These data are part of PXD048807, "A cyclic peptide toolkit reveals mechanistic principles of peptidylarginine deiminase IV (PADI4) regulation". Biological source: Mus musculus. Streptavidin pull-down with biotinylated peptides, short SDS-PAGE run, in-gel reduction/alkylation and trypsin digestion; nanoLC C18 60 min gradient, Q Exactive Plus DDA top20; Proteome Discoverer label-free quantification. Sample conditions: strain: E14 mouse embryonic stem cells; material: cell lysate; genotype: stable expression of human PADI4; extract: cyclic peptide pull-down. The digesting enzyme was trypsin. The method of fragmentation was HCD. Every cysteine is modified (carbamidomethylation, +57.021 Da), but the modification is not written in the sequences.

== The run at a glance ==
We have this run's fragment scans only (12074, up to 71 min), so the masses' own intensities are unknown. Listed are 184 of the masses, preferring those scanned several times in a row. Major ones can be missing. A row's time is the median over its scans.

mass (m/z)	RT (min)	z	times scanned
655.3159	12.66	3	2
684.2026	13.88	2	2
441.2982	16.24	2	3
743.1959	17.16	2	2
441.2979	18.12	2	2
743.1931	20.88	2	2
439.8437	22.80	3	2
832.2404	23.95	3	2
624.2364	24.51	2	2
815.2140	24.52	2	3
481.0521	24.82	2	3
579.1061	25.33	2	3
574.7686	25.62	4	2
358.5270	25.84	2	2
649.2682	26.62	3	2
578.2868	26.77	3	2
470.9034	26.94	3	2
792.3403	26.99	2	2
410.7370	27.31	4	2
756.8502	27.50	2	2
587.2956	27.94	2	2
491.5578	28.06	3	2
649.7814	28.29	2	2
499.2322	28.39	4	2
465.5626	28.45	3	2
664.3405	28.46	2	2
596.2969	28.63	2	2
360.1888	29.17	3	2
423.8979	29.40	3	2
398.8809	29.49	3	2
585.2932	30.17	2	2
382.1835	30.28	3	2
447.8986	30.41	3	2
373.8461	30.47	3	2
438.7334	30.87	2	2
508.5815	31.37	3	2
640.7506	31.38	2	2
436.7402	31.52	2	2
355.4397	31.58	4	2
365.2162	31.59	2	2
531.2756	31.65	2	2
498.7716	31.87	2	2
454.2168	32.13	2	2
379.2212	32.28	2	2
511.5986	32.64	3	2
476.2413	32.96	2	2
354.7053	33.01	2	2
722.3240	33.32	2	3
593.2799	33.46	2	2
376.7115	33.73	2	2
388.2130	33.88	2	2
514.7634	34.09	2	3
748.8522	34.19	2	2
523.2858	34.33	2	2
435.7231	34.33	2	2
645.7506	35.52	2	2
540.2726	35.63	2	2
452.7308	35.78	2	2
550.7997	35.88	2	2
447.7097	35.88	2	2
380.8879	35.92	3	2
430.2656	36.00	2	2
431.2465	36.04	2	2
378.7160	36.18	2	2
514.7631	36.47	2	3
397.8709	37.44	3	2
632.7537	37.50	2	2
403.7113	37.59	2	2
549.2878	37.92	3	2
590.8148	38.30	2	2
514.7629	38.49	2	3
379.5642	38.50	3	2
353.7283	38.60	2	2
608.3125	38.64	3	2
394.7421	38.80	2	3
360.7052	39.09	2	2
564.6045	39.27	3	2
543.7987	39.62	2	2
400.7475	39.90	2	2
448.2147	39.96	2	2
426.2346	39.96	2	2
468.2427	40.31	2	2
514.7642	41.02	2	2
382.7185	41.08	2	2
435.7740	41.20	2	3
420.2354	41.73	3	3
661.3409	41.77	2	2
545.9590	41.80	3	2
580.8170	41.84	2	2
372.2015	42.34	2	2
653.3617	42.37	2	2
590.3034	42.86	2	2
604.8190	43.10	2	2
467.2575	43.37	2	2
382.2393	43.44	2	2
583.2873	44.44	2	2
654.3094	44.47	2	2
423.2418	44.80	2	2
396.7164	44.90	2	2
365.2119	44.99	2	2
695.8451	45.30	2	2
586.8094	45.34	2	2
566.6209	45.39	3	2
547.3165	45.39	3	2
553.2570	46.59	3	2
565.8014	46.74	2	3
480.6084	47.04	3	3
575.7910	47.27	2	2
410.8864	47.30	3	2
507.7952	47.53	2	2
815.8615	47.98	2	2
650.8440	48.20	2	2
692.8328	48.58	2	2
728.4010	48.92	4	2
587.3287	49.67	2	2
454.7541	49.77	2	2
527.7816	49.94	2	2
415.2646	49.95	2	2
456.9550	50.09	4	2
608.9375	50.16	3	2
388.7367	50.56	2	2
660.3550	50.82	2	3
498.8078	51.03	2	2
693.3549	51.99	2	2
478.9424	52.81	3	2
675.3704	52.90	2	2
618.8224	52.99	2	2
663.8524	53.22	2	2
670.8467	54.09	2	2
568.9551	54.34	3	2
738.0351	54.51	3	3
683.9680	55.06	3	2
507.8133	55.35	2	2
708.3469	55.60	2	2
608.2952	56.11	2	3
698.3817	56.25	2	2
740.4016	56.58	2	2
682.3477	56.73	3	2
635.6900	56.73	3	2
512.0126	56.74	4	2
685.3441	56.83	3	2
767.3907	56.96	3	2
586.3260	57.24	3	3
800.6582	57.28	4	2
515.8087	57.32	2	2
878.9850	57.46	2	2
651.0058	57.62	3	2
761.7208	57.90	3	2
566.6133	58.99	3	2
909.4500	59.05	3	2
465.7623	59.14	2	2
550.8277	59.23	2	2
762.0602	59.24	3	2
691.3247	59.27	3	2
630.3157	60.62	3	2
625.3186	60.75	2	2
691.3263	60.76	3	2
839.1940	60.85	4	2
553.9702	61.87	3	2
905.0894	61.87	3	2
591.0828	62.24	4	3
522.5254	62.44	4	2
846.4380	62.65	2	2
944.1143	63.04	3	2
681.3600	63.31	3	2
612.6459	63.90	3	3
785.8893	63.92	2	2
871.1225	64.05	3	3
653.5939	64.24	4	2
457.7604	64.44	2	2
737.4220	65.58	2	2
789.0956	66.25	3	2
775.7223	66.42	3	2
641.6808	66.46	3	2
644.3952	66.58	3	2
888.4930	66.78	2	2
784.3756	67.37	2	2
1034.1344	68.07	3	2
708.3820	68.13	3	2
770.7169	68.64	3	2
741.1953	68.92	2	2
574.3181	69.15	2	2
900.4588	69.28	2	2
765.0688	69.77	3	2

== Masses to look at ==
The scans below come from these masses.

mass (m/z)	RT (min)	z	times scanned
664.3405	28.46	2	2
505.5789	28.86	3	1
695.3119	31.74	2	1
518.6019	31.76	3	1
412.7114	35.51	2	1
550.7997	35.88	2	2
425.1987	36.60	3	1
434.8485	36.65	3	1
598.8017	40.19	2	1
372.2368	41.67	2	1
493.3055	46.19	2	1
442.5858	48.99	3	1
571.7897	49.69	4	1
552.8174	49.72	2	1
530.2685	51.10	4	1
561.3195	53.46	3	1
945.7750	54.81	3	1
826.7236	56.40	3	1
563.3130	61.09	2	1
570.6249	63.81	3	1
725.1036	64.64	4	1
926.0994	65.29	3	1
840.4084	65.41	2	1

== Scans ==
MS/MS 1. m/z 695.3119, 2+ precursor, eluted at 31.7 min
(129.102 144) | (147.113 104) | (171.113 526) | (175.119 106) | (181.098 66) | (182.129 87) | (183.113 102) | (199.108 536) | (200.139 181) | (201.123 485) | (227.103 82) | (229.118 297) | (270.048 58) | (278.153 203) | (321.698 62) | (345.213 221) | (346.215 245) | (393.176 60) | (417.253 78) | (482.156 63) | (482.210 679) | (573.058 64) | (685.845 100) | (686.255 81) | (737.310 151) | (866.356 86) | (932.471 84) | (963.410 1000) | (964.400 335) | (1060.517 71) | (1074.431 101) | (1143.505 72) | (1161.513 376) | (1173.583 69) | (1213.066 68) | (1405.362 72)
Putative IDs: {"VEPTPEESQDMK": "99%"}
Marked peaks:
(129.102 144) "y1-H2O" | (147.113 104) "y1" | (171.113 526) "int PT-CO" | (175.119 106) "unknown" | (181.098 66) "int PT-H2O" | (182.129 87) "unknown" | (183.113 102) "unknown" | (199.108 536) "int PT" | (200.139 181) "unknown" | (201.123 485) "a2" | (227.103 82) "int EP" | (229.118 297) "b2" | (270.048 58) "unknown" | (278.153 203) "y2" | (321.698 62) "unknown" | (345.213 221) "unknown" | (346.215 245) "unknown" | (393.176 60) "y3" | (417.253 78) "unknown" | (482.156 63) "unknown" | (482.210 679) "y8++" | (573.058 64) "unknown" | (685.845 100) "unknown" | (686.255 81) "unknown" | (737.310 151) "y6" | (866.356 86) "y7" | (932.471 84) "unknown" | (963.410 1000) "y8" | (964.400 335) "unknown" | (1060.517 71) "unknown" | (1074.431 101) "unknown" | (1143.505 72) "y10-H2O" | (1161.513 376) "y10" | (1173.583 69) "unknown" | (1213.066 68) "unknown" | (1405.362 72) "unknown"

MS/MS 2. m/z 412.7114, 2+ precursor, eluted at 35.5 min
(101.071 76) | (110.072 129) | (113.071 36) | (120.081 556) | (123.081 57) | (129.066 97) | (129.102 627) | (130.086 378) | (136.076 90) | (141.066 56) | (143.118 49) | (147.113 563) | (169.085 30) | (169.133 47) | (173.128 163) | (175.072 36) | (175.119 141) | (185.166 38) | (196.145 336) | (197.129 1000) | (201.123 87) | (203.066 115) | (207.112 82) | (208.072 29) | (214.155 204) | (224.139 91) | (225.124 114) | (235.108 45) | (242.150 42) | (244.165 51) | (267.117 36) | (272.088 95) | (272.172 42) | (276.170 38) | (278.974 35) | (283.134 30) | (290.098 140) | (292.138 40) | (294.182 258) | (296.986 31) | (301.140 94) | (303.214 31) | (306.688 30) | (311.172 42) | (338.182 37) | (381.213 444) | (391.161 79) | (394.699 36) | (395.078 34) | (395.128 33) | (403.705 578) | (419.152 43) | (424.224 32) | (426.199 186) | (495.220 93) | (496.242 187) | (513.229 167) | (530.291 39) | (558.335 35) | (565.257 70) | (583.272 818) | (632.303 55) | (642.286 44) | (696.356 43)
Putative IDs: {"QLSDSFK": "99%"}
Marked peaks:
(101.071 76) "a1" | (110.072 129) "unknown" | (113.071 36) "unknown" | (120.081 556) "immonium F" | (123.081 57) "unknown" | (129.066 97) "unknown" | (129.102 627) "y1-H2O" | (130.086 378) "y1-NH3" | (136.076 90) "unknown" | (141.066 56) "unknown" | (143.118 49) "unknown" | (147.113 563) "y1" | (169.085 30) "unknown" | (169.133 47) "unknown" | (173.128 163) "int LS-CO" | (175.072 36) "int SD-CO" | (175.119 141) "unknown" | (185.166 38) "unknown" | (196.145 336) "unknown" | (197.129 1000) "unknown" | (201.123 87) "int LS" | (203.066 115) "int SD" | (207.112 82) "int SF-CO" | (208.072 29) "unknown" | (214.155 204) "a2" | (224.139 91) "b2-H2O" | (225.124 114) "b2-NH3" | (235.108 45) "int SF" | (242.150 42) "b2" | (244.165 51) "unknown" | (267.117 36) "unknown" | (272.088 95) "int SDS-H2O" | (272.172 42) "unknown" | (276.170 38) "y2-H2O" | (278.974 35) "unknown" | (283.134 30) "y5-H2O++" | (290.098 140) "int SDS" | (292.138 40) "y5++" | (294.182 258) "y2" | (296.986 31) "unknown" | (301.140 94) "unknown" | (303.214 31) "unknown" | (306.688 30) "unknown" | (311.172 42) "b3-H2O" | (338.182 37) "unknown" | (381.213 444) "y3" | (391.161 79) "unknown" | (394.699 36) "unknown" | (395.078 34) "unknown" | (395.128 33) "unknown" | (403.705 578) "p-H2O++" | (419.152 43) "unknown" | (424.224 32) "unknown" | (426.199 186) "b4-H2O" | (495.220 93) "unknown" | (496.242 187) "y4" | (513.229 167) "b5-H2O" | (530.291 39) "unknown" | (558.335 35) "unknown" | (565.257 70) "y5-H2O" | (583.272 818) "y5" | (632.303 55) "unknown" | (642.286 44) "unknown" | (696.356 43) "y6"

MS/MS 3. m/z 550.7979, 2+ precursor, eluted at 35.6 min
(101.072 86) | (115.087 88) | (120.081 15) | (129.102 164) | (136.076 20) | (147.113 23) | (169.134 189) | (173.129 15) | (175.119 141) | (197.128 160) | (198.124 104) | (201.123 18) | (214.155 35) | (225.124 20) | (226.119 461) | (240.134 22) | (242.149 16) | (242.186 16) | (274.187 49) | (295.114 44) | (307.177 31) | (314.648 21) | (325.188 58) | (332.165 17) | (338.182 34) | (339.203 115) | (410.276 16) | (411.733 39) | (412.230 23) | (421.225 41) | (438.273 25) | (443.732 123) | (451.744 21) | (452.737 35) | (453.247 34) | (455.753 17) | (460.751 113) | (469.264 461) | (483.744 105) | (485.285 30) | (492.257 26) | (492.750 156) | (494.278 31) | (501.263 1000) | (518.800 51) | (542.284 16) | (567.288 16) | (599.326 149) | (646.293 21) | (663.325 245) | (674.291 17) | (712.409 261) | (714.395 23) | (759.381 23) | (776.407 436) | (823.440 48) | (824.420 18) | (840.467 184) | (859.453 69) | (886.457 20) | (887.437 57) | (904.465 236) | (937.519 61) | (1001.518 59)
Putative IDs: {"VPQLNQM(ox)VR": "99%"}
Marked peaks:
(101.072 86) "immonium Q" | (115.087 88) "unknown" | (120.081 15) "unknown" | (129.102 164) "unknown" | (136.076 20) "unknown" | (147.113 23) "unknown" | (169.134 189) "a2" | (173.129 15) "unknown" | (175.119 141) "y1" | (197.128 160) "b2" | (198.124 104) "int PQ-CO" | (201.123 18) "unknown" | (214.155 35) "int QL-CO" | (225.124 20) "unknown" | (226.119 461) "int PQ" | (240.134 22) "unknown" | (242.149 16) "int QL" | (242.186 16) "unknown" | (274.187 49) "y2" | (295.114 44) "unknown" | (307.177 31) "b3-H2O" | (314.648 21) "unknown" | (325.188 58) "b3" | (332.165 17) "y5++" | (338.182 34) "unknown" | (339.203 115) "int PQL" | (410.276 16) "a4" | (411.733 39) "unknown" | (412.230 23) "unknown" | (421.225 41) "y3" | (438.273 25) "b4" | (443.732 123) "unknown" | (451.744 21) "unknown" | (452.737 35) "y7++" | (453.247 34) "int PQLN" | (455.753 17) "unknown" | (460.751 113) "unknown" | (469.264 461) "y8-CH4SO++" | (483.744 105) "unknown" | (485.285 30) "y4-CH4SO" | (492.257 26) "unknown" | (492.750 156) "y8-NH3++" | (494.278 31) "unknown" | (501.263 1000) "y8++" | (518.800 51) "p-CH4SO++" | (542.284 16) "p-NH3++" | (567.288 16) "unknown" | (599.326 149) "y5-CH4SO" | (646.293 21) "y5-NH3" | (663.325 245) "y5" | (674.291 17) "unknown" | (712.409 261) "y6-CH4SO" | (714.395 23) "unknown" | (759.381 23) "y6-NH3" | (776.407 436) "y6" | (823.440 48) "unknown" | (824.420 18) "unknown" | (840.467 184) "y7-CH4SO" | (859.453 69) "unknown" | (886.457 20) "unknown" | (887.437 57) "y7-NH3" | (904.465 236) "y7" | (937.519 61) "y8-CH4SO" | (1001.518 59) "y8"

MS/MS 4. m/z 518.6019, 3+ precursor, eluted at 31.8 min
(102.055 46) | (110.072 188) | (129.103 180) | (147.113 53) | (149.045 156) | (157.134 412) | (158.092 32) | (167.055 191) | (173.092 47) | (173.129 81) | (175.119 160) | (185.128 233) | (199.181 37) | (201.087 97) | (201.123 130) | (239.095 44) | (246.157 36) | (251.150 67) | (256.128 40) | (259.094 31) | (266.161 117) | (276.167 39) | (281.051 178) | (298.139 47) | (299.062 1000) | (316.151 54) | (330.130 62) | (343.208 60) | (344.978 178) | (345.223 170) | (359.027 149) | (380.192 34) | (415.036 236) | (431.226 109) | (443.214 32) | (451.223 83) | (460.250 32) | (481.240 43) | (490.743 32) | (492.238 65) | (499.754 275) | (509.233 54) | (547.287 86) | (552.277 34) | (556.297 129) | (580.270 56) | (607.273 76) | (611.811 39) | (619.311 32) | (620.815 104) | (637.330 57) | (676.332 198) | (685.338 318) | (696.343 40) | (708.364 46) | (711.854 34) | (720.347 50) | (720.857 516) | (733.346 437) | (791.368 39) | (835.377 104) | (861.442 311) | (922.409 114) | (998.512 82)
Putative IDs: {"LAEELHKGESDVAR": "99%"}
Marked peaks:
(102.055 46) "immonium E" | (110.072 188) "immonium H" | (129.103 180) "unknown" | (147.113 53) "unknown" | (149.045 156) "unknown" | (157.134 412) "a2" | (158.092 32) "y1-NH3" | (167.055 191) "unknown" | (173.092 47) "int AE-CO" | (173.129 81) "unknown" | (175.119 160) "y1" | (185.128 233) "b2" | (199.181 37) "unknown" | (201.087 97) "int AE" | (201.123 130) "unknown" | (239.095 44) "unknown" | (246.157 36) "y2" | (251.150 67) "int LH" | (256.128 40) "unknown" | (259.094 31) "int EE" | (266.161 117) "int HK" | (276.167 39) "unknown" | (281.051 178) "unknown" | (298.139 47) "unknown" | (299.062 1000) "unknown" | (316.151 54) "unknown" | (330.130 62) "int AEE" | (343.208 60) "unknown" | (344.978 178) "unknown" | (345.223 170) "y3" | (359.027 149) "unknown" | (380.192 34) "int ELH" | (415.036 236) "unknown" | (431.226 109) "y8++" | (443.214 32) "b4" | (451.223 83) "unknown" | (460.250 32) "y4" | (481.240 43) "unknown" | (490.743 32) "y9-H2O++" | (492.238 65) "unknown" | (499.754 275) "y9++" | (509.233 54) "int EELH" | (547.287 86) "y5" | (552.277 34) "unknown" | (556.297 129) "b5" | (580.270 56) "unknown" | (607.273 76) "unknown" | (611.811 39) "y11-H2O++" | (619.311 32) "unknown" | (620.815 104) "y11++" | (637.330 57) "unknown" | (676.332 198) "y6" | (685.338 318) "y12++" | (696.343 40) "unknown" | (708.364 46) "unknown" | (711.854 34) "y13-H2O++" | (720.347 50) "unknown" | (720.857 516) "y13++" | (733.346 437) "y7" | (791.368 39) "unknown" | (835.377 104) "unknown" | (861.442 311) "y8" | (922.409 114) "unknown" | (998.512 82) "unknown"

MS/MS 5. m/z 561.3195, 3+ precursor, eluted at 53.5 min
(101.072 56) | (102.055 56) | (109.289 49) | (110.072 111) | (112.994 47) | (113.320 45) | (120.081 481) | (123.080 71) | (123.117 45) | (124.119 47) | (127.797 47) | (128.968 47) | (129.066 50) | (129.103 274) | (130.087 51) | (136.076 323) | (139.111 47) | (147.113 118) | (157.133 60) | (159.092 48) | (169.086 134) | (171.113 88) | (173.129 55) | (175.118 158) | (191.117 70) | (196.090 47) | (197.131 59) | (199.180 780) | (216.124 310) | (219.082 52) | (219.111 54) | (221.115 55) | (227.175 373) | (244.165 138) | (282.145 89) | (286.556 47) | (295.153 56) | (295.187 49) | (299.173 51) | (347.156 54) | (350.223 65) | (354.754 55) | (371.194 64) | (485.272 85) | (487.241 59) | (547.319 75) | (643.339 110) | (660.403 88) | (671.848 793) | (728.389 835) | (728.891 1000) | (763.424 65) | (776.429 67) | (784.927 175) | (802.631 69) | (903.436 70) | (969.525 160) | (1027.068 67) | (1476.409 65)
Putative IDs: {"LLLGCRPPDLATLSR": "99%"}
Marked peaks:
(101.072 56) "unknown" | (102.055 56) "unknown" | (109.289 49) "unknown" | (110.072 111) "unknown" | (112.994 47) "unknown" | (113.320 45) "unknown" | (120.081 481) "unknown" | (123.080 71) "unknown" | (123.117 45) "unknown" | (124.119 47) "unknown" | (127.797 47) "unknown" | (128.968 47) "unknown" | (129.066 50) "unknown" | (129.103 274) "unknown" | (130.087 51) "unknown" | (136.076 323) "unknown" | (139.111 47) "unknown" | (147.113 118) "unknown" | (157.133 60) "unknown" | (159.092 48) "unknown" | (169.086 134) "unknown" | (171.113 88) "int LG" | (173.129 55) "unknown" | (175.118 158) "y1" | (191.117 70) "unknown" | (196.090 47) "unknown" | (197.131 59) "unknown" | (199.180 780) "a2" | (216.124 310) "unknown" | (219.082 52) "unknown" | (219.111 54) "unknown" | (221.115 55) "unknown" | (227.175 373) "b2" | (244.165 138) "unknown" | (282.145 89) "unknown" | (286.556 47) "unknown" | (295.153 56) "unknown" | (295.187 49) "unknown" | (299.173 51) "unknown" | (347.156 54) "unknown" | (350.223 65) "unknown" | (354.754 55) "unknown" | (371.194 64) "unknown" | (485.272 85) "y9++" | (487.241 59) "int LGCR" | (547.319 75) "y5" | (643.339 110) "y11++" | (660.403 88) "y6" | (671.848 793) "y12++" | (728.389 835) "y13++" | (728.891 1000) "y13++ 13C" | (763.424 65) "unknown" | (776.429 67) "unknown" | (784.927 175) "y14++" | (802.631 69) "unknown" | (903.436 70) "unknown" | (969.525 160) "unknown" | (1027.068 67) "unknown" | (1476.409 65) "unknown"

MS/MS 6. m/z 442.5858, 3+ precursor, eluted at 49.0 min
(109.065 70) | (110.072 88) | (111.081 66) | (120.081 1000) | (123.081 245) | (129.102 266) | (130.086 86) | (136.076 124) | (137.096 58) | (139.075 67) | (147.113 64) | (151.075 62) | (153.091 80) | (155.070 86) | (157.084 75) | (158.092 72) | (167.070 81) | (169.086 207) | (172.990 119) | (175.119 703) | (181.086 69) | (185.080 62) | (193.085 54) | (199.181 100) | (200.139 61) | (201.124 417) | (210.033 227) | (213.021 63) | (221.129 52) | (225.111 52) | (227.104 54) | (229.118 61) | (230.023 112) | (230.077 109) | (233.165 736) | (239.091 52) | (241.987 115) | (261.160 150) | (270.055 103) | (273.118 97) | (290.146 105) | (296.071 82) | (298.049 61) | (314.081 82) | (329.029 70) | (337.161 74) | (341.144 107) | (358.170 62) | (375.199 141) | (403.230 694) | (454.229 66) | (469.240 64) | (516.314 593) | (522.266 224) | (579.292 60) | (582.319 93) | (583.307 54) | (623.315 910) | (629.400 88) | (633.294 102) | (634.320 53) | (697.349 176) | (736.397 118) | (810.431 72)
Putative IDs: {"DIKPENILIDR": "99%"}
Marked peaks:
(109.065 70) "unknown" | (110.072 88) "unknown" | (111.081 66) "unknown" | (120.081 1000) "unknown" | (123.081 245) "unknown" | (129.102 266) "unknown" | (130.086 86) "unknown" | (136.076 124) "unknown" | (137.096 58) "unknown" | (139.075 67) "unknown" | (147.113 64) "unknown" | (151.075 62) "unknown" | (153.091 80) "unknown" | (155.070 86) "unknown" | (157.084 75) "unknown" | (158.092 72) "y1-NH3" | (167.070 81) "unknown" | (169.086 207) "unknown" | (172.990 119) "unknown" | (175.119 703) "y1" | (181.086 69) "unknown" | (185.080 62) "unknown" | (193.085 54) "unknown" | (199.181 100) "unknown" | (200.139 61) "unknown" | (201.124 417) "a2" | (210.033 227) "unknown" | (213.021 63) "unknown" | (221.129 52) "unknown" | (225.111 52) "unknown" | (227.104 54) "unknown" | (229.118 61) "b2" | (230.023 112) "unknown" | (230.077 109) "unknown" | (233.165 736) "unknown" | (239.091 52) "unknown" | (241.987 115) "unknown" | (261.160 150) "unknown" | (270.055 103) "unknown" | (273.118 97) "y2-NH3" | (290.146 105) "y2" | (296.071 82) "unknown" | (298.049 61) "unknown" | (314.081 82) "unknown" | (329.029 70) "unknown" | (337.161 74) "unknown" | (341.144 107) "int PEN" | (358.170 62) "unknown" | (375.199 141) "unknown" | (403.230 694) "y3" | (454.229 66) "int PENI" | (469.240 64) "int KPEN" | (516.314 593) "y4" | (522.266 224) "unknown" | (579.292 60) "unknown" | (582.319 93) "unknown" | (583.307 54) "b5" | (623.315 910) "unknown" | (629.400 88) "y5" | (633.294 102) "unknown" | (634.320 53) "unknown" | (697.349 176) "b6" | (736.397 118) "unknown" | (810.431 72) "b7"

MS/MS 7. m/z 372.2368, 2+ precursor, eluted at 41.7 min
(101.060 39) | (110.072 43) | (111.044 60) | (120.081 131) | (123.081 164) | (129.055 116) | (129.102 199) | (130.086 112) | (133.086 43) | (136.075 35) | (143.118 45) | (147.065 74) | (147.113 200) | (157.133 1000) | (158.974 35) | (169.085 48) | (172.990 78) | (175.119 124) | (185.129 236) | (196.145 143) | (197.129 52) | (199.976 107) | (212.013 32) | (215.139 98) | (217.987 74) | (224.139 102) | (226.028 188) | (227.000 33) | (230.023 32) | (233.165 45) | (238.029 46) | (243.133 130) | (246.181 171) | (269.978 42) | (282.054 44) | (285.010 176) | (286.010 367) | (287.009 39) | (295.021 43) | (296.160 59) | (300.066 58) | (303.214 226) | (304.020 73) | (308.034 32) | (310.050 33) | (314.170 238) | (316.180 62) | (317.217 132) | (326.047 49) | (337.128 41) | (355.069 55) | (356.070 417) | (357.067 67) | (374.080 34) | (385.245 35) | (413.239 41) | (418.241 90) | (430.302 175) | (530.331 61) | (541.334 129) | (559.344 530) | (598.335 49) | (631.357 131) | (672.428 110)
Putative IDs: {"ALELAVK": "99%"}
Marked peaks:
(101.060 39) "unknown" | (110.072 43) "unknown" | (111.044 60) "unknown" | (120.081 131) "unknown" | (123.081 164) "unknown" | (129.055 116) "unknown" | (129.102 199) "y1-H2O" | (130.086 112) "y1-NH3" | (133.086 43) "unknown" | (136.075 35) "unknown" | (143.118 45) "unknown" | (147.065 74) "unknown" | (147.113 200) "y1" | (157.133 1000) "a2" | (158.974 35) "unknown" | (169.085 48) "unknown" | (172.990 78) "unknown" | (175.119 124) "unknown" | (185.129 236) "b2" | (196.145 143) "unknown" | (197.129 52) "unknown" | (199.976 107) "unknown" | (212.013 32) "unknown" | (215.139 98) "int LE-CO" | (217.987 74) "unknown" | (224.139 102) "unknown" | (226.028 188) "unknown" | (227.000 33) "unknown" | (230.023 32) "unknown" | (233.165 45) "unknown" | (238.029 46) "unknown" | (243.133 130) "int LE" | (246.181 171) "y2" | (269.978 42) "unknown" | (282.054 44) "unknown" | (285.010 176) "unknown" | (286.010 367) "unknown" | (287.009 39) "unknown" | (295.021 43) "unknown" | (296.160 59) "b3-H2O" | (300.066 58) "unknown" | (303.214 226) "unknown" | (304.020 73) "unknown" | (308.034 32) "unknown" | (310.050 33) "unknown" | (314.170 238) "b3" | (316.180 62) "unknown" | (317.217 132) "y3" | (326.047 49) "unknown" | (337.128 41) "unknown" | (355.069 55) "unknown" | (356.070 417) "unknown" | (357.067 67) "unknown" | (374.080 34) "unknown" | (385.245 35) "unknown" | (413.239 41) "int ELAV" | (418.241 90) "unknown" | (430.302 175) "y4" | (530.331 61) "unknown" | (541.334 129) "y5-H2O" | (559.344 530) "y5" | (598.335 49) "unknown" | (631.357 131) "unknown" | (672.428 110) "y6"

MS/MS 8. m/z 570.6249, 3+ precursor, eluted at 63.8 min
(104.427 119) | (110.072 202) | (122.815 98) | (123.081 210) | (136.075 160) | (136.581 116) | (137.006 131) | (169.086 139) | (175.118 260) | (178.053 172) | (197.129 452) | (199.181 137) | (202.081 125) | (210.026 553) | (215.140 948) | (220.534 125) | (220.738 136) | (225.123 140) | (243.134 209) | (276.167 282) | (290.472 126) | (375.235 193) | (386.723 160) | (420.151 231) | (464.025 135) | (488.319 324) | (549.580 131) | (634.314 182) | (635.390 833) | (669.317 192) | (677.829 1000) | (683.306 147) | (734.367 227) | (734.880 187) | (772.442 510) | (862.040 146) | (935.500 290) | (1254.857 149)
Putative IDs: {"ELLSNW(diox)YHFLVTR": "85%", "none of these": "15%"}
Marked peaks:
(104.427 119) "unknown" | (110.072 202) "immonium H" | (122.815 98) "unknown" | (123.081 210) "unknown" | (136.075 160) "immonium Y" | (136.581 116) "unknown" | (137.006 131) "unknown" | (169.086 139) "unknown" | (175.118 260) "y1" | (178.053 172) "unknown" | (197.129 452) "unknown" | (199.181 137) "unknown" | (202.081 125) "int SN" | (210.026 553) "unknown" | (215.140 948) "a2" | (220.534 125) "unknown" | (220.738 136) "unknown" | (225.123 140) "b2-H2O" | (243.134 209) "b2" | (276.167 282) "y2" | (290.472 126) "unknown" | (375.235 193) "y3" | (386.723 160) "y6++" | (420.151 231) "int SNW(diox)" | (464.025 135) "unknown" | (488.319 324) "y4" | (549.580 131) "unknown" | (634.314 182) "y9++" | (635.390 833) "y5" | (669.317 192) "y10-NH3++" | (677.829 1000) "y10++" | (683.306 147) "unknown" | (734.367 227) "y11++" | (734.880 187) "unknown" | (772.442 510) "y6" | (862.040 146) "unknown" | (935.500 290) "y7" | (1254.857 149) "unknown"

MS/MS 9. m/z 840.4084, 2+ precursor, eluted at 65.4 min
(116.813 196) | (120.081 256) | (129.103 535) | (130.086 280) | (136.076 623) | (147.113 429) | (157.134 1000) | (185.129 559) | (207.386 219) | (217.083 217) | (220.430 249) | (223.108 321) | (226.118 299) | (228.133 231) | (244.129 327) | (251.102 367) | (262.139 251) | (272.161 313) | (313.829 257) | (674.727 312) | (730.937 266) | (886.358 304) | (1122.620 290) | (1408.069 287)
Putative IDs: unknown

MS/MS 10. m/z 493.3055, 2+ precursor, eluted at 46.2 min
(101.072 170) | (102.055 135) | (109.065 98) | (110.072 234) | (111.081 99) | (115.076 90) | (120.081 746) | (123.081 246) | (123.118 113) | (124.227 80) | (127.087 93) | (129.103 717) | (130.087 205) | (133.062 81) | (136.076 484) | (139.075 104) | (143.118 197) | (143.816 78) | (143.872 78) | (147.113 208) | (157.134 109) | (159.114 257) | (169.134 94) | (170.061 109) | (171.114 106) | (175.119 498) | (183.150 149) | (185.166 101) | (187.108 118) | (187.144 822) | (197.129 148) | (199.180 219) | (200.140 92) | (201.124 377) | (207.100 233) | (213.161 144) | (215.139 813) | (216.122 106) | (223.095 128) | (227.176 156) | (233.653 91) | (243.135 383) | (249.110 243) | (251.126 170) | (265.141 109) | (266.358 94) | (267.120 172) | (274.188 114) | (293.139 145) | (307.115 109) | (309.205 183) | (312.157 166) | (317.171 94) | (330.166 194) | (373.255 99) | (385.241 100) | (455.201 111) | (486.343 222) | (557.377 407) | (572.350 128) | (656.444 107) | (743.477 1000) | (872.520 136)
Putative IDs: {"LESVAIVVR": "99%"}
Marked peaks:
(101.072 170) "unknown" | (102.055 135) "immonium E" | (109.065 98) "unknown" | (110.072 234) "unknown" | (111.081 99) "unknown" | (115.076 90) "unknown" | (120.081 746) "unknown" | (123.081 246) "unknown" | (123.118 113) "unknown" | (124.227 80) "unknown" | (127.087 93) "unknown" | (129.103 717) "unknown" | (130.087 205) "unknown" | (133.062 81) "unknown" | (136.076 484) "unknown" | (139.075 104) "unknown" | (143.118 197) "unknown" | (143.816 78) "unknown" | (143.872 78) "unknown" | (147.113 208) "unknown" | (157.134 109) "unknown" | (159.114 257) "unknown" | (169.134 94) "unknown" | (170.061 109) "unknown" | (171.114 106) "unknown" | (175.119 498) "y1" | (183.150 149) "unknown" | (185.166 101) "unknown" | (187.108 118) "unknown" | (187.144 822) "unknown" | (197.129 148) "unknown" | (199.180 219) "unknown" | (200.140 92) "unknown" | (201.124 377) "unknown" | (207.100 233) "unknown" | (213.161 144) "unknown" | (215.139 813) "a2" | (216.122 106) "unknown" | (223.095 128) "unknown" | (227.176 156) "unknown" | (233.653 91) "unknown" | (243.135 383) "b2" | (249.110 243) "unknown" | (251.126 170) "unknown" | (265.141 109) "unknown" | (266.358 94) "unknown" | (267.120 172) "unknown" | (274.188 114) "y2" | (293.139 145) "unknown" | (307.115 109) "unknown" | (309.205 183) "unknown" | (312.157 166) "b3-H2O" | (317.171 94) "unknown" | (330.166 194) "b3" | (373.255 99) "y3" | (385.241 100) "unknown" | (455.201 111) "unknown" | (486.343 222) "y4" | (557.377 407) "y5" | (572.350 128) "unknown" | (656.444 107) "y6" | (743.477 1000) "y7" | (872.520 136) "y8"

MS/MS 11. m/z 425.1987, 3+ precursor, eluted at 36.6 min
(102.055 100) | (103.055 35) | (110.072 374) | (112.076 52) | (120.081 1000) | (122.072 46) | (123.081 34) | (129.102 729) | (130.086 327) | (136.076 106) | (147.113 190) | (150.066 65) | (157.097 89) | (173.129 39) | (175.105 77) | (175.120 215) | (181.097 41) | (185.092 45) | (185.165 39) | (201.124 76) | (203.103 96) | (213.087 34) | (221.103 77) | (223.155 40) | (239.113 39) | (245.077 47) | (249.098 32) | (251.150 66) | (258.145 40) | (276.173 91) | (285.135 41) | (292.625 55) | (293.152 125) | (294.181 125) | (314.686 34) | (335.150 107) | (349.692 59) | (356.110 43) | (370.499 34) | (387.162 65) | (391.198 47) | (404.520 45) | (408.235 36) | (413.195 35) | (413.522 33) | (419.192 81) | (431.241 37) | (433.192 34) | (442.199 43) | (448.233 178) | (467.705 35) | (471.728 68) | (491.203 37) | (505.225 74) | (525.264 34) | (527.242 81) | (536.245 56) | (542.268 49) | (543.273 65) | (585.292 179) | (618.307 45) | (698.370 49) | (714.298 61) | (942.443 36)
Putative IDs: {"TTEDELHICR": "99%"}
Marked peaks:
(102.055 100) "immonium E" | (103.055 35) "unknown" | (110.072 374) "immonium H" | (112.076 52) "unknown" | (120.081 1000) "unknown" | (122.072 46) "unknown" | (123.081 34) "unknown" | (129.102 729) "unknown" | (130.086 327) "unknown" | (136.076 106) "unknown" | (147.113 190) "unknown" | (150.066 65) "unknown" | (157.097 89) "unknown" | (173.129 39) "unknown" | (175.105 77) "a2" | (175.120 215) "y1" | (181.097 41) "unknown" | (185.092 45) "b2-H2O" | (185.165 39) "unknown" | (201.124 76) "unknown" | (203.103 96) "b2" | (213.087 34) "unknown" | (221.103 77) "unknown" | (223.155 40) "unknown" | (239.113 39) "unknown" | (245.077 47) "unknown" | (249.098 32) "unknown" | (251.150 66) "unknown" | (258.145 40) "unknown" | (276.173 91) "unknown" | (285.135 41) "unknown" | (292.625 55) "unknown" | (293.152 125) "y4++" | (294.181 125) "unknown" | (314.686 34) "unknown" | (335.150 107) "y2" | (349.692 59) "y5++" | (356.110 43) "unknown" | (370.499 34) "unknown" | (387.162 65) "unknown" | (391.198 47) "unknown" | (404.520 45) "unknown" | (408.235 36) "unknown" | (413.195 35) "unknown" | (413.522 33) "unknown" | (419.192 81) "p-H2O+++" | (431.241 37) "unknown" | (433.192 34) "unknown" | (442.199 43) "unknown" | (448.233 178) "y3" | (467.705 35) "unknown" | (471.728 68) "y7++" | (491.203 37) "unknown" | (505.225 74) "unknown" | (525.264 34) "unknown" | (527.242 81) "y8-H2O++" | (536.245 56) "y8++" | (542.268 49) "unknown" | (543.273 65) "unknown" | (585.292 179) "y4" | (618.307 45) "unknown" | (698.370 49) "y5" | (714.298 61) "unknown" | (942.443 36) "y7"

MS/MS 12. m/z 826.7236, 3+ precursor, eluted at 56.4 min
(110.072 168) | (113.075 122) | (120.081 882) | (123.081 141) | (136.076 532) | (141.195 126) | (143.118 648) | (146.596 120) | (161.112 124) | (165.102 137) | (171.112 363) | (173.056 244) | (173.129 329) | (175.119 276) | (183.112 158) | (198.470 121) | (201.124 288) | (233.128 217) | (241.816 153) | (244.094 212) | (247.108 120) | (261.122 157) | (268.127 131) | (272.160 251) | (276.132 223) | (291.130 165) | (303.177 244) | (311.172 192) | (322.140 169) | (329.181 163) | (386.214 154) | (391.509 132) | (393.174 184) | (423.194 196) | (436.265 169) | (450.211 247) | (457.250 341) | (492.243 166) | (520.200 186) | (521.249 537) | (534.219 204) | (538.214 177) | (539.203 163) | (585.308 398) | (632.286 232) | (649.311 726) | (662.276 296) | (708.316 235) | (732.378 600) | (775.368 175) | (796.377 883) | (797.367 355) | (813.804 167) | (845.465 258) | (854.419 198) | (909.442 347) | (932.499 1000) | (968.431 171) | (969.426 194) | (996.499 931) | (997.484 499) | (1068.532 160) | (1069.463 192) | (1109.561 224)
Putative IDs: {"AVTGYTDPYTGDQISLFQAM(ox)QR": "99%"}
Marked peaks:
(110.072 168) "unknown" | (113.075 122) "unknown" | (120.081 882) "immonium F" | (123.081 141) "unknown" | (136.076 532) "immonium Y" | (141.195 126) "unknown" | (143.118 648) "a2" | (146.596 120) "unknown" | (161.112 124) "unknown" | (165.102 137) "unknown" | (171.112 363) "b2" | (173.056 244) "int GD" | (173.129 329) "int VT-CO" | (175.119 276) "y1" | (183.112 158) "int VT-H2O" | (198.470 121) "unknown" | (201.124 288) "int VT" | (233.128 217) "int PY-CO" | (241.816 153) "unknown" | (244.094 212) "int DQ" | (247.108 120) "unknown" | (261.122 157) "int PY" | (268.127 131) "unknown" | (272.160 251) "b3" | (276.132 223) "int FQ" | (291.130 165) "unknown" | (303.177 244) "y2" | (311.172 192) "b4-H2O" | (322.140 169) "int TGY" | (329.181 163) "b4" | (386.214 154) "y3-CH4SO" | (391.509 132) "unknown" | (393.174 184) "unknown" | (423.194 196) "unknown" | (436.265 169) "unknown" | (450.211 247) "y3" | (457.250 341) "y4-CH4SO" | (492.243 166) "b5" | (520.200 186) "unknown" | (521.249 537) "y4" | (534.219 204) "int PYTGD" | (538.214 177) "unknown" | (539.203 163) "unknown" | (585.308 398) "y5-CH4SO" | (632.286 232) "y5-NH3" | (649.311 726) "y5" | (662.276 296) "int PYTGDQ" | (708.316 235) "b7" | (732.378 600) "y6-CH4SO" | (775.368 175) "unknown" | (796.377 883) "y6" | (797.367 355) "unknown" | (813.804 167) "unknown" | (845.465 258) "y7-CH4SO" | (854.419 198) "unknown" | (909.442 347) "unknown" | (932.499 1000) "y8-CH4SO" | (968.431 171) "b9" | (969.426 194) "b9 13C" | (996.499 931) "y8" | (997.484 499) "unknown" | (1068.532 160) "unknown" | (1069.463 192) "unknown" | (1109.561 224) "y9"

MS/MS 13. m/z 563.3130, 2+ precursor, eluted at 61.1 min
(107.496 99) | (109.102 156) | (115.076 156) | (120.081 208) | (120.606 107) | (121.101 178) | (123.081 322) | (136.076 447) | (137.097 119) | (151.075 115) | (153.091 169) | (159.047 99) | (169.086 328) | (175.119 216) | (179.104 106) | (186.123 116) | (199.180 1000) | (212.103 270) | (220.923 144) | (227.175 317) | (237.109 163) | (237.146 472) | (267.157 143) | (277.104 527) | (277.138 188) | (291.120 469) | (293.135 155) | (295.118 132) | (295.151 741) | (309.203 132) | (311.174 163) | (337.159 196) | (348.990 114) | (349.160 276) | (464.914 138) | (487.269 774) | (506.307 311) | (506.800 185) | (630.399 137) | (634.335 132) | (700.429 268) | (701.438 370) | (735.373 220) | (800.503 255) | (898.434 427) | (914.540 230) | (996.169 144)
Putative IDs: not identified

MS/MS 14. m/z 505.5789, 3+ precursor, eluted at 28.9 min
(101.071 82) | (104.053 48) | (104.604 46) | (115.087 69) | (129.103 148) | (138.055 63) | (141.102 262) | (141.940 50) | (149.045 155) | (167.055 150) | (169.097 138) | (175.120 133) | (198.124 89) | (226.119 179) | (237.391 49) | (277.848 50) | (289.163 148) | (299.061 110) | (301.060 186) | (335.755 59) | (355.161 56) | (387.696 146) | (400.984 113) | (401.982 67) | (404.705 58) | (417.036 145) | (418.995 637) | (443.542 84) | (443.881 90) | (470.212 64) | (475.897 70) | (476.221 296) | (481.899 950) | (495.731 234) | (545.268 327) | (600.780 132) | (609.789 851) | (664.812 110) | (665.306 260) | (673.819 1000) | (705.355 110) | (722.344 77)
Putative IDs: {"APQEVSEAERENR": "99%"}
Marked peaks:
(101.071 82) "immonium Q" | (104.053 48) "unknown" | (104.604 46) "unknown" | (115.087 69) "unknown" | (129.103 148) "unknown" | (138.055 63) "unknown" | (141.102 262) "a2" | (141.940 50) "unknown" | (149.045 155) "unknown" | (167.055 150) "unknown" | (169.097 138) "b2" | (175.120 133) "y1" | (198.124 89) "int PQ-CO" | (226.119 179) "int PQ" | (237.391 49) "unknown" | (277.848 50) "unknown" | (289.163 148) "y2" | (299.061 110) "unknown" | (301.060 186) "unknown" | (335.755 59) "unknown" | (355.161 56) "int PQE" | (387.696 146) "y6++" | (400.984 113) "unknown" | (401.982 67) "unknown" | (404.705 58) "unknown" | (417.036 145) "unknown" | (418.995 637) "unknown" | (443.542 84) "unknown" | (443.881 90) "unknown" | (470.212 64) "unknown" | (475.897 70) "unknown" | (476.221 296) "unknown" | (481.899 950) "y12+++" | (495.731 234) "y8++" | (545.268 327) "y9++" | (600.780 132) "y10-H2O++" | (609.789 851) "y10++" | (664.812 110) "y11-H2O++" | (665.306 260) "y11-NH3++" | (673.819 1000) "y11++" | (705.355 110) "unknown" | (722.344 77) "y12++"

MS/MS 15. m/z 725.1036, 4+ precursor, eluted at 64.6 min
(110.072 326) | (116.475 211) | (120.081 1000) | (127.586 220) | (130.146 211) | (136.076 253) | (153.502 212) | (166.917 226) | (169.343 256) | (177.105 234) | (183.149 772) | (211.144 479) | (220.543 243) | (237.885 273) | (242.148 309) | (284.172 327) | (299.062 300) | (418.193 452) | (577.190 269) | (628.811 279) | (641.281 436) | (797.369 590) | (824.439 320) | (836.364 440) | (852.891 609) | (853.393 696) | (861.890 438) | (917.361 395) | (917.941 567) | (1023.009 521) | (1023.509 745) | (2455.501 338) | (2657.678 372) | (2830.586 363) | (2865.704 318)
Putative IDs: {"QNFFSQTPILQALQHVQASCDEAHK": "90%"}
Marked peaks:
(110.072 326) "immonium H" | (116.475 211) "unknown" | (120.081 1000) "immonium F" | (127.586 220) "unknown" | (130.146 211) "unknown" | (136.076 253) "unknown" | (153.502 212) "unknown" | (166.917 226) "unknown" | (169.343 256) "unknown" | (177.105 234) "unknown" | (183.149 772) "int PI-CO" | (211.144 479) "int PI" | (220.543 243) "unknown" | (237.885 273) "unknown" | (242.148 309) "int LQ" | (284.172 327) "y2" | (299.062 300) "unknown" | (418.193 452) "unknown" | (577.190 269) "unknown" | (628.811 279) "unknown" | (641.281 436) "y11++" | (797.369 590) "y14++" | (824.439 320) "unknown" | (836.364 440) "b7-NH3" | (852.891 609) "y15-NH3++" | (853.393 696) "y15-NH3++ 13C" | (861.890 438) "unknown" | (917.361 395) "y8" | (917.941 567) "y16++" | (1023.009 521) "y18++" | (1023.509 745) "y18++ 13C" | (2455.501 338) "unknown" | (2657.678 372) "unknown" | (2830.586 363) "unknown" | (2865.704 318) "unknown"

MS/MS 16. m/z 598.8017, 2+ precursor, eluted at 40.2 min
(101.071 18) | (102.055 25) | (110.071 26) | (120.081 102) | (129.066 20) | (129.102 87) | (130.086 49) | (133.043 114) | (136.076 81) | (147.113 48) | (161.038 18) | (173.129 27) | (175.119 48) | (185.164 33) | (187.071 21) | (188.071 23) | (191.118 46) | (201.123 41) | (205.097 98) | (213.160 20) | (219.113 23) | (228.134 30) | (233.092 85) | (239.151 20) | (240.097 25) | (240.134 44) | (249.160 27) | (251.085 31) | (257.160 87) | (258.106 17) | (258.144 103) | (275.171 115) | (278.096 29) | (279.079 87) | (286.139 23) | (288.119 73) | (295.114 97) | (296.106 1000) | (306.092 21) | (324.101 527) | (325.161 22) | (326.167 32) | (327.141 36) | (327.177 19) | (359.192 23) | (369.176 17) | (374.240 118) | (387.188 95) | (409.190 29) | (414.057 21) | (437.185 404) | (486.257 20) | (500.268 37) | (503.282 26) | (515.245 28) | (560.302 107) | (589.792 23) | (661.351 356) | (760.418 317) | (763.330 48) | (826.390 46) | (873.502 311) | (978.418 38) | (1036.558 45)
Putative IDs: {"CYLVTGEVQK": "99%"}
Marked peaks:
(101.071 18) "immonium Q" | (102.055 25) "immonium E" | (110.071 26) "unknown" | (120.081 102) "unknown" | (129.066 20) "unknown" | (129.102 87) "y1-H2O" | (130.086 49) "y1-NH3" | (133.043 114) "a1" | (136.076 81) "immonium Y" | (147.113 48) "y1" | (161.038 18) "unknown" | (173.129 27) "int VT-CO" | (175.119 48) "unknown" | (185.164 33) "int LV-CO" | (187.071 21) "int GE" | (188.071 23) "unknown" | (191.118 46) "unknown" | (201.123 41) "int VT" | (205.097 98) "unknown" | (213.160 20) "int LV" | (219.113 23) "unknown" | (228.134 30) "int VQ" | (233.092 85) "unknown" | (239.151 20) "unknown" | (240.097 25) "unknown" | (240.134 44) "unknown" | (249.160 27) "unknown" | (251.085 31) "unknown" | (257.160 87) "y2-H2O" | (258.106 17) "unknown" | (258.144 103) "y2-NH3" | (275.171 115) "y2" | (278.096 29) "unknown" | (279.079 87) "unknown" | (286.139 23) "int GEV" | (288.119 73) "int TGE" | (295.114 97) "unknown" | (296.106 1000) "a2" | (306.092 21) "b2-H2O" | (324.101 527) "b2" | (325.161 22) "unknown" | (326.167 32) "unknown" | (327.141 36) "unknown" | (327.177 19) "unknown" | (359.192 23) "unknown" | (369.176 17) "unknown" | (374.240 118) "y3" | (387.188 95) "int VTGE" | (409.190 29) "a3" | (414.057 21) "unknown" | (437.185 404) "b3" | (486.257 20) "y4-NH3" | (500.268 37) "unknown" | (503.282 26) "y4" | (515.245 28) "unknown" | (560.302 107) "y5" | (589.792 23) "p-H2O++" | (661.351 356) "y6" | (760.418 317) "y7" | (763.330 48) "unknown" | (826.390 46) "unknown" | (873.502 311) "y8" | (978.418 38) "unknown" | (1036.558 45) "y9"

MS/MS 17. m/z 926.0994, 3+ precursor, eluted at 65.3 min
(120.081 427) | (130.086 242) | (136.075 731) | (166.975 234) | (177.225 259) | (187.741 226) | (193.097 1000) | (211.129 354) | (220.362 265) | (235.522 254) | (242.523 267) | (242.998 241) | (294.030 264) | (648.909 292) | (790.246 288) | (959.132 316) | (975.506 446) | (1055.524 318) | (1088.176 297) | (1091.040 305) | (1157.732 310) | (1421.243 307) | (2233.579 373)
Putative IDs: {"GYSGDDACSFSSFRPATLTVTNFFK at M+1": "60%", "none of these": "40%"}
Marked peaks:
(120.081 427) "immonium F" | (130.086 242) "y1-NH3" | (136.075 731) "immonium Y" | (166.975 234) "unknown" | (177.225 259) "unknown" | (187.741 226) "unknown" | (193.097 1000) "a2" | (211.129 354) "unknown" | (220.362 265) "unknown" | (235.522 254) "unknown" | (242.523 267) "unknown" | (242.998 241) "unknown" | (294.030 264) "unknown" | (648.909 292) "unknown" | (790.246 288) "unknown" | (959.132 316) "unknown" | (975.506 446) "y17++" | (1055.524 318) "y18++" | (1088.176 297) "unknown" | (1091.040 305) "y19++" | (1157.732 310) "unknown" | (1421.243 307) "unknown" | (2233.579 373) "unknown"

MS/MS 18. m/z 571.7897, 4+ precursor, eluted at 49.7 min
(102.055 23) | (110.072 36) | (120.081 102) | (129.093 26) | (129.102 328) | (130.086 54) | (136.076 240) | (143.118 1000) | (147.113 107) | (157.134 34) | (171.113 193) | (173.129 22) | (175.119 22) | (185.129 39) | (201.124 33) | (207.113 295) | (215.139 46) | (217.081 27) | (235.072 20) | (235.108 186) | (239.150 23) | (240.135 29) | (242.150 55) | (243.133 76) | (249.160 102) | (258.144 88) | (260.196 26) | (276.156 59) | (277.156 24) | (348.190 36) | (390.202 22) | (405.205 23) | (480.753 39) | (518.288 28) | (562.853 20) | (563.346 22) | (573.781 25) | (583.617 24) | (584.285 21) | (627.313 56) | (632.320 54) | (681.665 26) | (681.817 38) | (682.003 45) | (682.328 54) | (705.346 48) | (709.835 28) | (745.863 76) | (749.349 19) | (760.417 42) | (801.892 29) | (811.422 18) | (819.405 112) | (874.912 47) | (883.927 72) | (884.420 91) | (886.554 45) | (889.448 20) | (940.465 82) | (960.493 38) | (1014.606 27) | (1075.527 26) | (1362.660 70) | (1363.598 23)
Putative IDs: {"GIAYIEFKSEADAEKNLEEK": "99%"}
Marked peaks:
(102.055 23) "immonium E" | (110.072 36) "unknown" | (120.081 102) "immonium F" | (129.093 26) "unknown" | (129.102 328) "y1-H2O" | (130.086 54) "y1-NH3" | (136.076 240) "immonium Y" | (143.118 1000) "a2" | (147.113 107) "y1" | (157.134 34) "int IA-CO" | (171.113 193) "b2" | (173.129 22) "unknown" | (175.119 22) "unknown" | (185.129 39) "int IA" | (201.124 33) "unknown" | (207.113 295) "int AY-CO" | (215.139 46) "int IE-CO" | (217.081 27) "int SE" | (235.072 20) "unknown" | (235.108 186) "int AY" | (239.150 23) "unknown" | (240.135 29) "unknown" | (242.150 55) "b3" | (243.133 76) "int IE" | (249.160 102) "int YI-CO" | (258.144 88) "y2-H2O" | (260.196 26) "unknown" | (276.156 59) "y2" | (277.156 24) "int YI" | (348.190 36) "int IAY" | (390.202 22) "int IEF" | (405.205 23) "y3" | (480.753 39) "y8++" | (518.288 28) "b5" | (562.853 20) "unknown" | (563.346 22) "unknown" | (573.781 25) "y10++" | (583.617 24) "unknown" | (584.285 21) "unknown" | (627.313 56) "b17+++" | (632.320 54) "y5" | (681.665 26) "y17+++" | (681.817 38) "y12++" | (682.003 45) "y17+++ 13C" | (682.328 54) "unknown" | (705.346 48) "y18+++" | (709.835 28) "unknown" | (745.863 76) "y13++" | (749.349 19) "unknown" | (760.417 42) "y6" | (801.892 29) "unknown" | (811.422 18) "unknown" | (819.405 112) "y14++" | (874.912 47) "b16-H2O++" | (883.927 72) "b16++" | (884.420 91) "unknown" | (886.554 45) "unknown" | (889.448 20) "y7" | (940.465 82) "b17++" | (960.493 38) "y8" | (1014.606 27) "unknown" | (1075.527 26) "y9" | (1362.660 70) "y12" | (1363.598 23) "unknown"

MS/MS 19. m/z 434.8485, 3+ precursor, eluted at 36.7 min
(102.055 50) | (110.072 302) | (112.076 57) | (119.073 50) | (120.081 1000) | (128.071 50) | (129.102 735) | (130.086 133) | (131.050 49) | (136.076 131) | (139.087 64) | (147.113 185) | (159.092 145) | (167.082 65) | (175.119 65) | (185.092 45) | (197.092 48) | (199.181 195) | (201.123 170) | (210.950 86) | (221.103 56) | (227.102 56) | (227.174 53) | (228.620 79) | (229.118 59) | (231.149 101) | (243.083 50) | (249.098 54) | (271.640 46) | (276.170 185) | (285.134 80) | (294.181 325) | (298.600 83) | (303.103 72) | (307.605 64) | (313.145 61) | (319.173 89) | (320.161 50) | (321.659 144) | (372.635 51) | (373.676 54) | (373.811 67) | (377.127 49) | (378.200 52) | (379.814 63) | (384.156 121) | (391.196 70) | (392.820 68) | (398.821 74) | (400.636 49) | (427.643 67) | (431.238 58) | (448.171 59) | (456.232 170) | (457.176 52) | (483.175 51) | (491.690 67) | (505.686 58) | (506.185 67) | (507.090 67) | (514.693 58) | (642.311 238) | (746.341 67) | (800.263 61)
Putative IDs: {"FKDLGEEHFK with an iron(III) ion in place of three protons (+52.911 Da); the site is not settled": "90%"}
Marked peaks:
(102.055 50) "immonium E" | (110.072 302) "immonium H" | (112.076 57) "unknown" | (119.073 50) "unknown" | (120.081 1000) "immonium F" | (128.071 50) "unknown" | (129.102 735) "y1-H2O" | (130.086 133) "y1-NH3" | (131.050 49) "unknown" | (136.076 131) "unknown" | (139.087 64) "unknown" | (147.113 185) "y1" | (159.092 145) "unknown" | (167.082 65) "unknown" | (175.119 65) "unknown" | (185.092 45) "unknown" | (197.092 48) "unknown" | (199.181 195) "unknown" | (201.123 170) "unknown" | (210.950 86) "unknown" | (221.103 56) "unknown" | (227.102 56) "unknown" | (227.174 53) "unknown" | (228.620 79) "unknown" | (229.118 59) "unknown" | (231.149 101) "unknown" | (243.083 50) "unknown" | (249.098 54) "unknown" | (271.640 46) "y4-H2O++" | (276.170 185) "b2" | (285.134 80) "unknown" | (294.181 325) "y2" | (298.600 83) "b5-H2O++" | (303.103 72) "unknown" | (307.605 64) "b5++" | (313.145 61) "unknown" | (319.173 89) "unknown" | (320.161 50) "unknown" | (321.659 144) "unknown" | (372.635 51) "unknown" | (373.676 54) "y6++" | (373.811 67) "unknown" | (377.127 49) "unknown" | (378.200 52) "unknown" | (379.814 63) "unknown" | (384.156 121) "unknown" | (391.196 70) "unknown" | (392.820 68) "unknown" | (398.821 74) "unknown" | (400.636 49) "unknown" | (427.643 67) "b7-H2O++" | (431.238 58) "y3" | (448.171 59) "unknown" | (456.232 170) "unknown" | (457.176 52) "unknown" | (483.175 51) "unknown" | (491.690 67) "unknown" | (505.686 58) "unknown" | (506.185 67) "unknown" | (507.090 67) "unknown" | (514.693 58) "unknown" | (642.311 238) "unknown" | (746.341 67) "y6" | (800.263 61) "unknown"

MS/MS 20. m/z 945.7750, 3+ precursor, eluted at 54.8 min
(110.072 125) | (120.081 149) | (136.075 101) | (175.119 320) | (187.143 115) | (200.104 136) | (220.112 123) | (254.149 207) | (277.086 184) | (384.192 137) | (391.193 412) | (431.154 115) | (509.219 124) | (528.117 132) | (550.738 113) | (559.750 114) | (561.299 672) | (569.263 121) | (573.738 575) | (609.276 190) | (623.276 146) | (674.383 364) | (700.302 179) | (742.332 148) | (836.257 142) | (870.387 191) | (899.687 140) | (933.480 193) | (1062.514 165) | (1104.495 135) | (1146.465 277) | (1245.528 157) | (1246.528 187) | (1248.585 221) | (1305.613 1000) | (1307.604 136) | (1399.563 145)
Putative IDs: {"FVHPCTQM(ox)EVATIGGEECVLGLTDR": "99%"}
Marked peaks:
(110.072 125) "immonium H" | (120.081 149) "immonium F" | (136.075 101) "unknown" | (175.119 320) "y1" | (187.143 115) "unknown" | (200.104 136) "unknown" | (220.112 123) "unknown" | (254.149 207) "unknown" | (277.086 184) "int M(ox)E" | (384.192 137) "unknown" | (391.193 412) "y3" | (431.154 115) "unknown" | (509.219 124) "b8++" | (528.117 132) "unknown" | (550.738 113) "unknown" | (559.750 114) "unknown" | (561.299 672) "y5" | (569.263 121) "unknown" | (573.738 575) "b9++" | (609.276 190) "unknown" | (623.276 146) "b10++" | (674.383 364) "y6" | (700.302 179) "b12-H2O++" | (742.332 148) "b6" | (836.257 142) "unknown" | (870.387 191) "b7" | (899.687 140) "unknown" | (933.480 193) "y8" | (1062.514 165) "y9" | (1104.495 135) "unknown" | (1146.465 277) "b9" | (1245.528 157) "b10" | (1246.528 187) "b10 13C" | (1248.585 221) "y11" | (1305.613 1000) "y12" | (1307.604 136) "unknown" | (1399.563 145) "unknown"

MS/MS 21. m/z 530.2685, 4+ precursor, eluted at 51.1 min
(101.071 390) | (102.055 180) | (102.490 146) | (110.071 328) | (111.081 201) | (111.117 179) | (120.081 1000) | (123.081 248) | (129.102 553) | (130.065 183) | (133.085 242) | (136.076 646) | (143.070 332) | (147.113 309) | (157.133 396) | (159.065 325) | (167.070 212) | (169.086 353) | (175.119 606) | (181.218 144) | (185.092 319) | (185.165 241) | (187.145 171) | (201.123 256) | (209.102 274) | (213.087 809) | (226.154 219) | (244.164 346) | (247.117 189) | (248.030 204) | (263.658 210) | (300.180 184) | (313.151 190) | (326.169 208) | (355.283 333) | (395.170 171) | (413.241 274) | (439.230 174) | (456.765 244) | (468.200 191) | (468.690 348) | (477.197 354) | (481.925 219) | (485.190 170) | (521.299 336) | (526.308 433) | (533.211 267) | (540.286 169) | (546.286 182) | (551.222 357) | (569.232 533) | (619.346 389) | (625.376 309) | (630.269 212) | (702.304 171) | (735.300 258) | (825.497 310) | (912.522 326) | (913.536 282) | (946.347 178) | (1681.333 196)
Putative IDs: {"AHDASSPSQPDLSSLVHLTR": "99%"}
Marked peaks:
(101.071 390) "immonium Q" | (102.055 180) "unknown" | (102.490 146) "unknown" | (110.071 328) "immonium H" | (111.081 201) "unknown" | (111.117 179) "unknown" | (120.081 1000) "unknown" | (123.081 248) "unknown" | (129.102 553) "unknown" | (130.065 183) "unknown" | (133.085 242) "unknown" | (136.076 646) "unknown" | (143.070 332) "unknown" | (147.113 309) "unknown" | (157.133 396) "unknown" | (159.065 325) "unknown" | (167.070 212) "unknown" | (169.086 353) "unknown" | (175.119 606) "y1" | (181.218 144) "unknown" | (185.092 319) "unknown" | (185.165 241) "unknown" | (187.145 171) "unknown" | (201.123 256) "unknown" | (209.102 274) "b2" | (213.087 809) "unknown" | (226.154 219) "unknown" | (244.164 346) "unknown" | (247.117 189) "unknown" | (248.030 204) "unknown" | (263.658 210) "y4++" | (300.180 184) "unknown" | (313.151 190) "int PSQ" | (326.169 208) "int PDL" | (355.283 333) "unknown" | (395.170 171) "b4" | (413.241 274) "unknown" | (439.230 174) "unknown" | (456.765 244) "y8++" | (468.200 191) "unknown" | (468.690 348) "unknown" | (477.197 354) "unknown" | (481.925 219) "unknown" | (485.190 170) "unknown" | (521.299 336) "unknown" | (526.308 433) "y4" | (533.211 267) "unknown" | (540.286 169) "unknown" | (546.286 182) "y15+++" | (551.222 357) "b6-H2O" | (569.232 533) "b6" | (619.346 389) "y11++" | (625.376 309) "y5" | (630.269 212) "unknown" | (702.304 171) "unknown" | (735.300 258) "b8-H2O" | (825.497 310) "y7" | (912.522 326) "y8" | (913.536 282) "unknown" | (946.347 178) "unknown" | (1681.333 196) "unknown"

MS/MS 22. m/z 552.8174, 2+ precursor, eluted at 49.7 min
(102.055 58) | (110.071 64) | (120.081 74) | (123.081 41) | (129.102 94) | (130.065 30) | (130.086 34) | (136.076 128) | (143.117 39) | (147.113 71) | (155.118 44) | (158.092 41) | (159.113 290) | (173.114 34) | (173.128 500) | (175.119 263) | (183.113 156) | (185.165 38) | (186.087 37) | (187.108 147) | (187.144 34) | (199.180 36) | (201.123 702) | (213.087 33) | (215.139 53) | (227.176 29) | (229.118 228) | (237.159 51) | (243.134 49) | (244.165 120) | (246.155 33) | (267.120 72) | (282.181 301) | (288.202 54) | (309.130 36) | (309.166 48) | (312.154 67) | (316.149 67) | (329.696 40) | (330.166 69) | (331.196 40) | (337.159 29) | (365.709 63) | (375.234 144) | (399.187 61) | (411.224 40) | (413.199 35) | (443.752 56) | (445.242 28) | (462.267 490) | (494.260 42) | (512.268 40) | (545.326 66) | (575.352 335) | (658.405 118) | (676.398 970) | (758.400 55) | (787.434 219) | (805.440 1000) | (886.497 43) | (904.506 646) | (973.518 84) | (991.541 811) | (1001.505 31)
Putative IDs: {"ISVETISSLR": "99%"}
Marked peaks:
(102.055 58) "immonium E" | (110.071 64) "unknown" | (120.081 74) "unknown" | (123.081 41) "unknown" | (129.102 94) "unknown" | (130.065 30) "unknown" | (130.086 34) "unknown" | (136.076 128) "unknown" | (143.117 39) "unknown" | (147.113 71) "unknown" | (155.118 44) "unknown" | (158.092 41) "y1-NH3" | (159.113 290) "int SV-CO" | (173.114 34) "unknown" | (173.128 500) "a2" | (175.119 263) "y1" | (183.113 156) "b2-H2O" | (185.165 38) "unknown" | (186.087 37) "unknown" | (187.108 147) "int SV" | (187.144 34) "int TI-CO" | (199.180 36) "unknown" | (201.123 702) "b2" | (213.087 33) "unknown" | (215.139 53) "int TI" | (227.176 29) "unknown" | (229.118 228) "int VE" | (237.159 51) "unknown" | (243.134 49) "unknown" | (244.165 120) "unknown" | (246.155 33) "unknown" | (267.120 72) "unknown" | (282.181 301) "b3-H2O" | (288.202 54) "y2" | (309.130 36) "unknown" | (309.166 48) "unknown" | (312.154 67) "int VET-H2O" | (316.149 67) "int SVE" | (329.696 40) "y6-H2O++" | (330.166 69) "int VET" | (331.196 40) "unknown" | (337.159 29) "unknown" | (365.709 63) "unknown" | (375.234 144) "y3" | (399.187 61) "unknown" | (411.224 40) "b4-H2O" | (413.199 35) "unknown" | (443.752 56) "y8-H2O++" | (445.242 28) "y4-NH3" | (462.267 490) "y4" | (494.260 42) "unknown" | (512.268 40) "b5-H2O" | (545.326 66) "unknown" | (575.352 335) "y5" | (658.405 118) "unknown" | (676.398 970) "y6" | (758.400 55) "unknown" | (787.434 219) "y7-H2O" | (805.440 1000) "y7" | (886.497 43) "y8-H2O" | (904.506 646) "y8" | (973.518 84) "unknown" | (991.541 811) "y9" | (1001.505 31) "unknown"

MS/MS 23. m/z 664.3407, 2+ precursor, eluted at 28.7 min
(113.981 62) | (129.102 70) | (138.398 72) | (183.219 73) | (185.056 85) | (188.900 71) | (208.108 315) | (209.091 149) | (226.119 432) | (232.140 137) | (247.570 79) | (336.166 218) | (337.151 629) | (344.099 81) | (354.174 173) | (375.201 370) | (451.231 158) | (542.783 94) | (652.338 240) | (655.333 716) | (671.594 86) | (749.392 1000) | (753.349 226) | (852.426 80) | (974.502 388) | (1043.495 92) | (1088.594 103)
Putative IDs: {"QPQPQPPPPEGR": "99%"}
Marked peaks:
(113.981 62) "unknown" | (129.102 70) "unknown" | (138.398 72) "unknown" | (183.219 73) "unknown" | (185.056 85) "unknown" | (188.900 71) "unknown" | (208.108 315) "b2-H2O" | (209.091 149) "b2-NH3" | (226.119 432) "b2" | (232.140 137) "y2" | (247.570 79) "unknown" | (336.166 218) "b3-H2O" | (337.151 629) "b3-NH3" | (344.099 81) "unknown" | (354.174 173) "b3" | (375.201 370) "y7++" | (451.231 158) "b4" | (542.783 94) "y10-H2O++" | (652.338 240) "y6" | (655.333 716) "p-H2O++" | (671.594 86) "unknown" | (749.392 1000) "y7" | (753.349 226) "unknown" | (852.426 80) "b8-H2O" | (974.502 388) "y9" | (1043.495 92) "unknown" | (1088.594 103) "unknown"

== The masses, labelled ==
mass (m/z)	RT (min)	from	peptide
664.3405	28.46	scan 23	QPQPQPPPPEGR
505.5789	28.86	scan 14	APQEVSEAERENR
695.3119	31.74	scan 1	VEPTPEESQDMK
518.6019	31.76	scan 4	LAEELHKGESDVAR
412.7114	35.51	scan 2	QLSDSFK
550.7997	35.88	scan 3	VPQLNQM(ox)VR
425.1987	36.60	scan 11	TTEDELHICR
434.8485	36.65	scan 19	FKDLGEEHFK and an iron(III) ion in place of three protons (+52.911 Da), position not fixed by the fragments
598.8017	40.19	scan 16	CYLVTGEVQK
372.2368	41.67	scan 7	ALELAVK
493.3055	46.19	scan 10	LESVAIVVR
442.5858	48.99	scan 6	DIKPENILIDR
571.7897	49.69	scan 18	GIAYIEFKSEADAEKNLEEK
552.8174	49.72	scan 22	ISVETISSLR
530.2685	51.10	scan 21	AHDASSPSQPDLSSLVHLTR
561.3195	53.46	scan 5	LLLGCRPPDLATLSR
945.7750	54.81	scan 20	FVHPCTQM(ox)EVATIGGEECVLGLTDR
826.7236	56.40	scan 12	AVTGYTDPYTGDQISLFQAM(ox)QR
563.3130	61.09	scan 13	unknown
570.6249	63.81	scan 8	ELLSNW(diox)YHFLVTR
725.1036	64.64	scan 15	QNFFSQTPILQALQHVQASCDEAHK
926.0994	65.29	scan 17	GYSGDDACSFSSFRPATLTVTNFFK at M+1 (uncertain)
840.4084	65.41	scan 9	unknown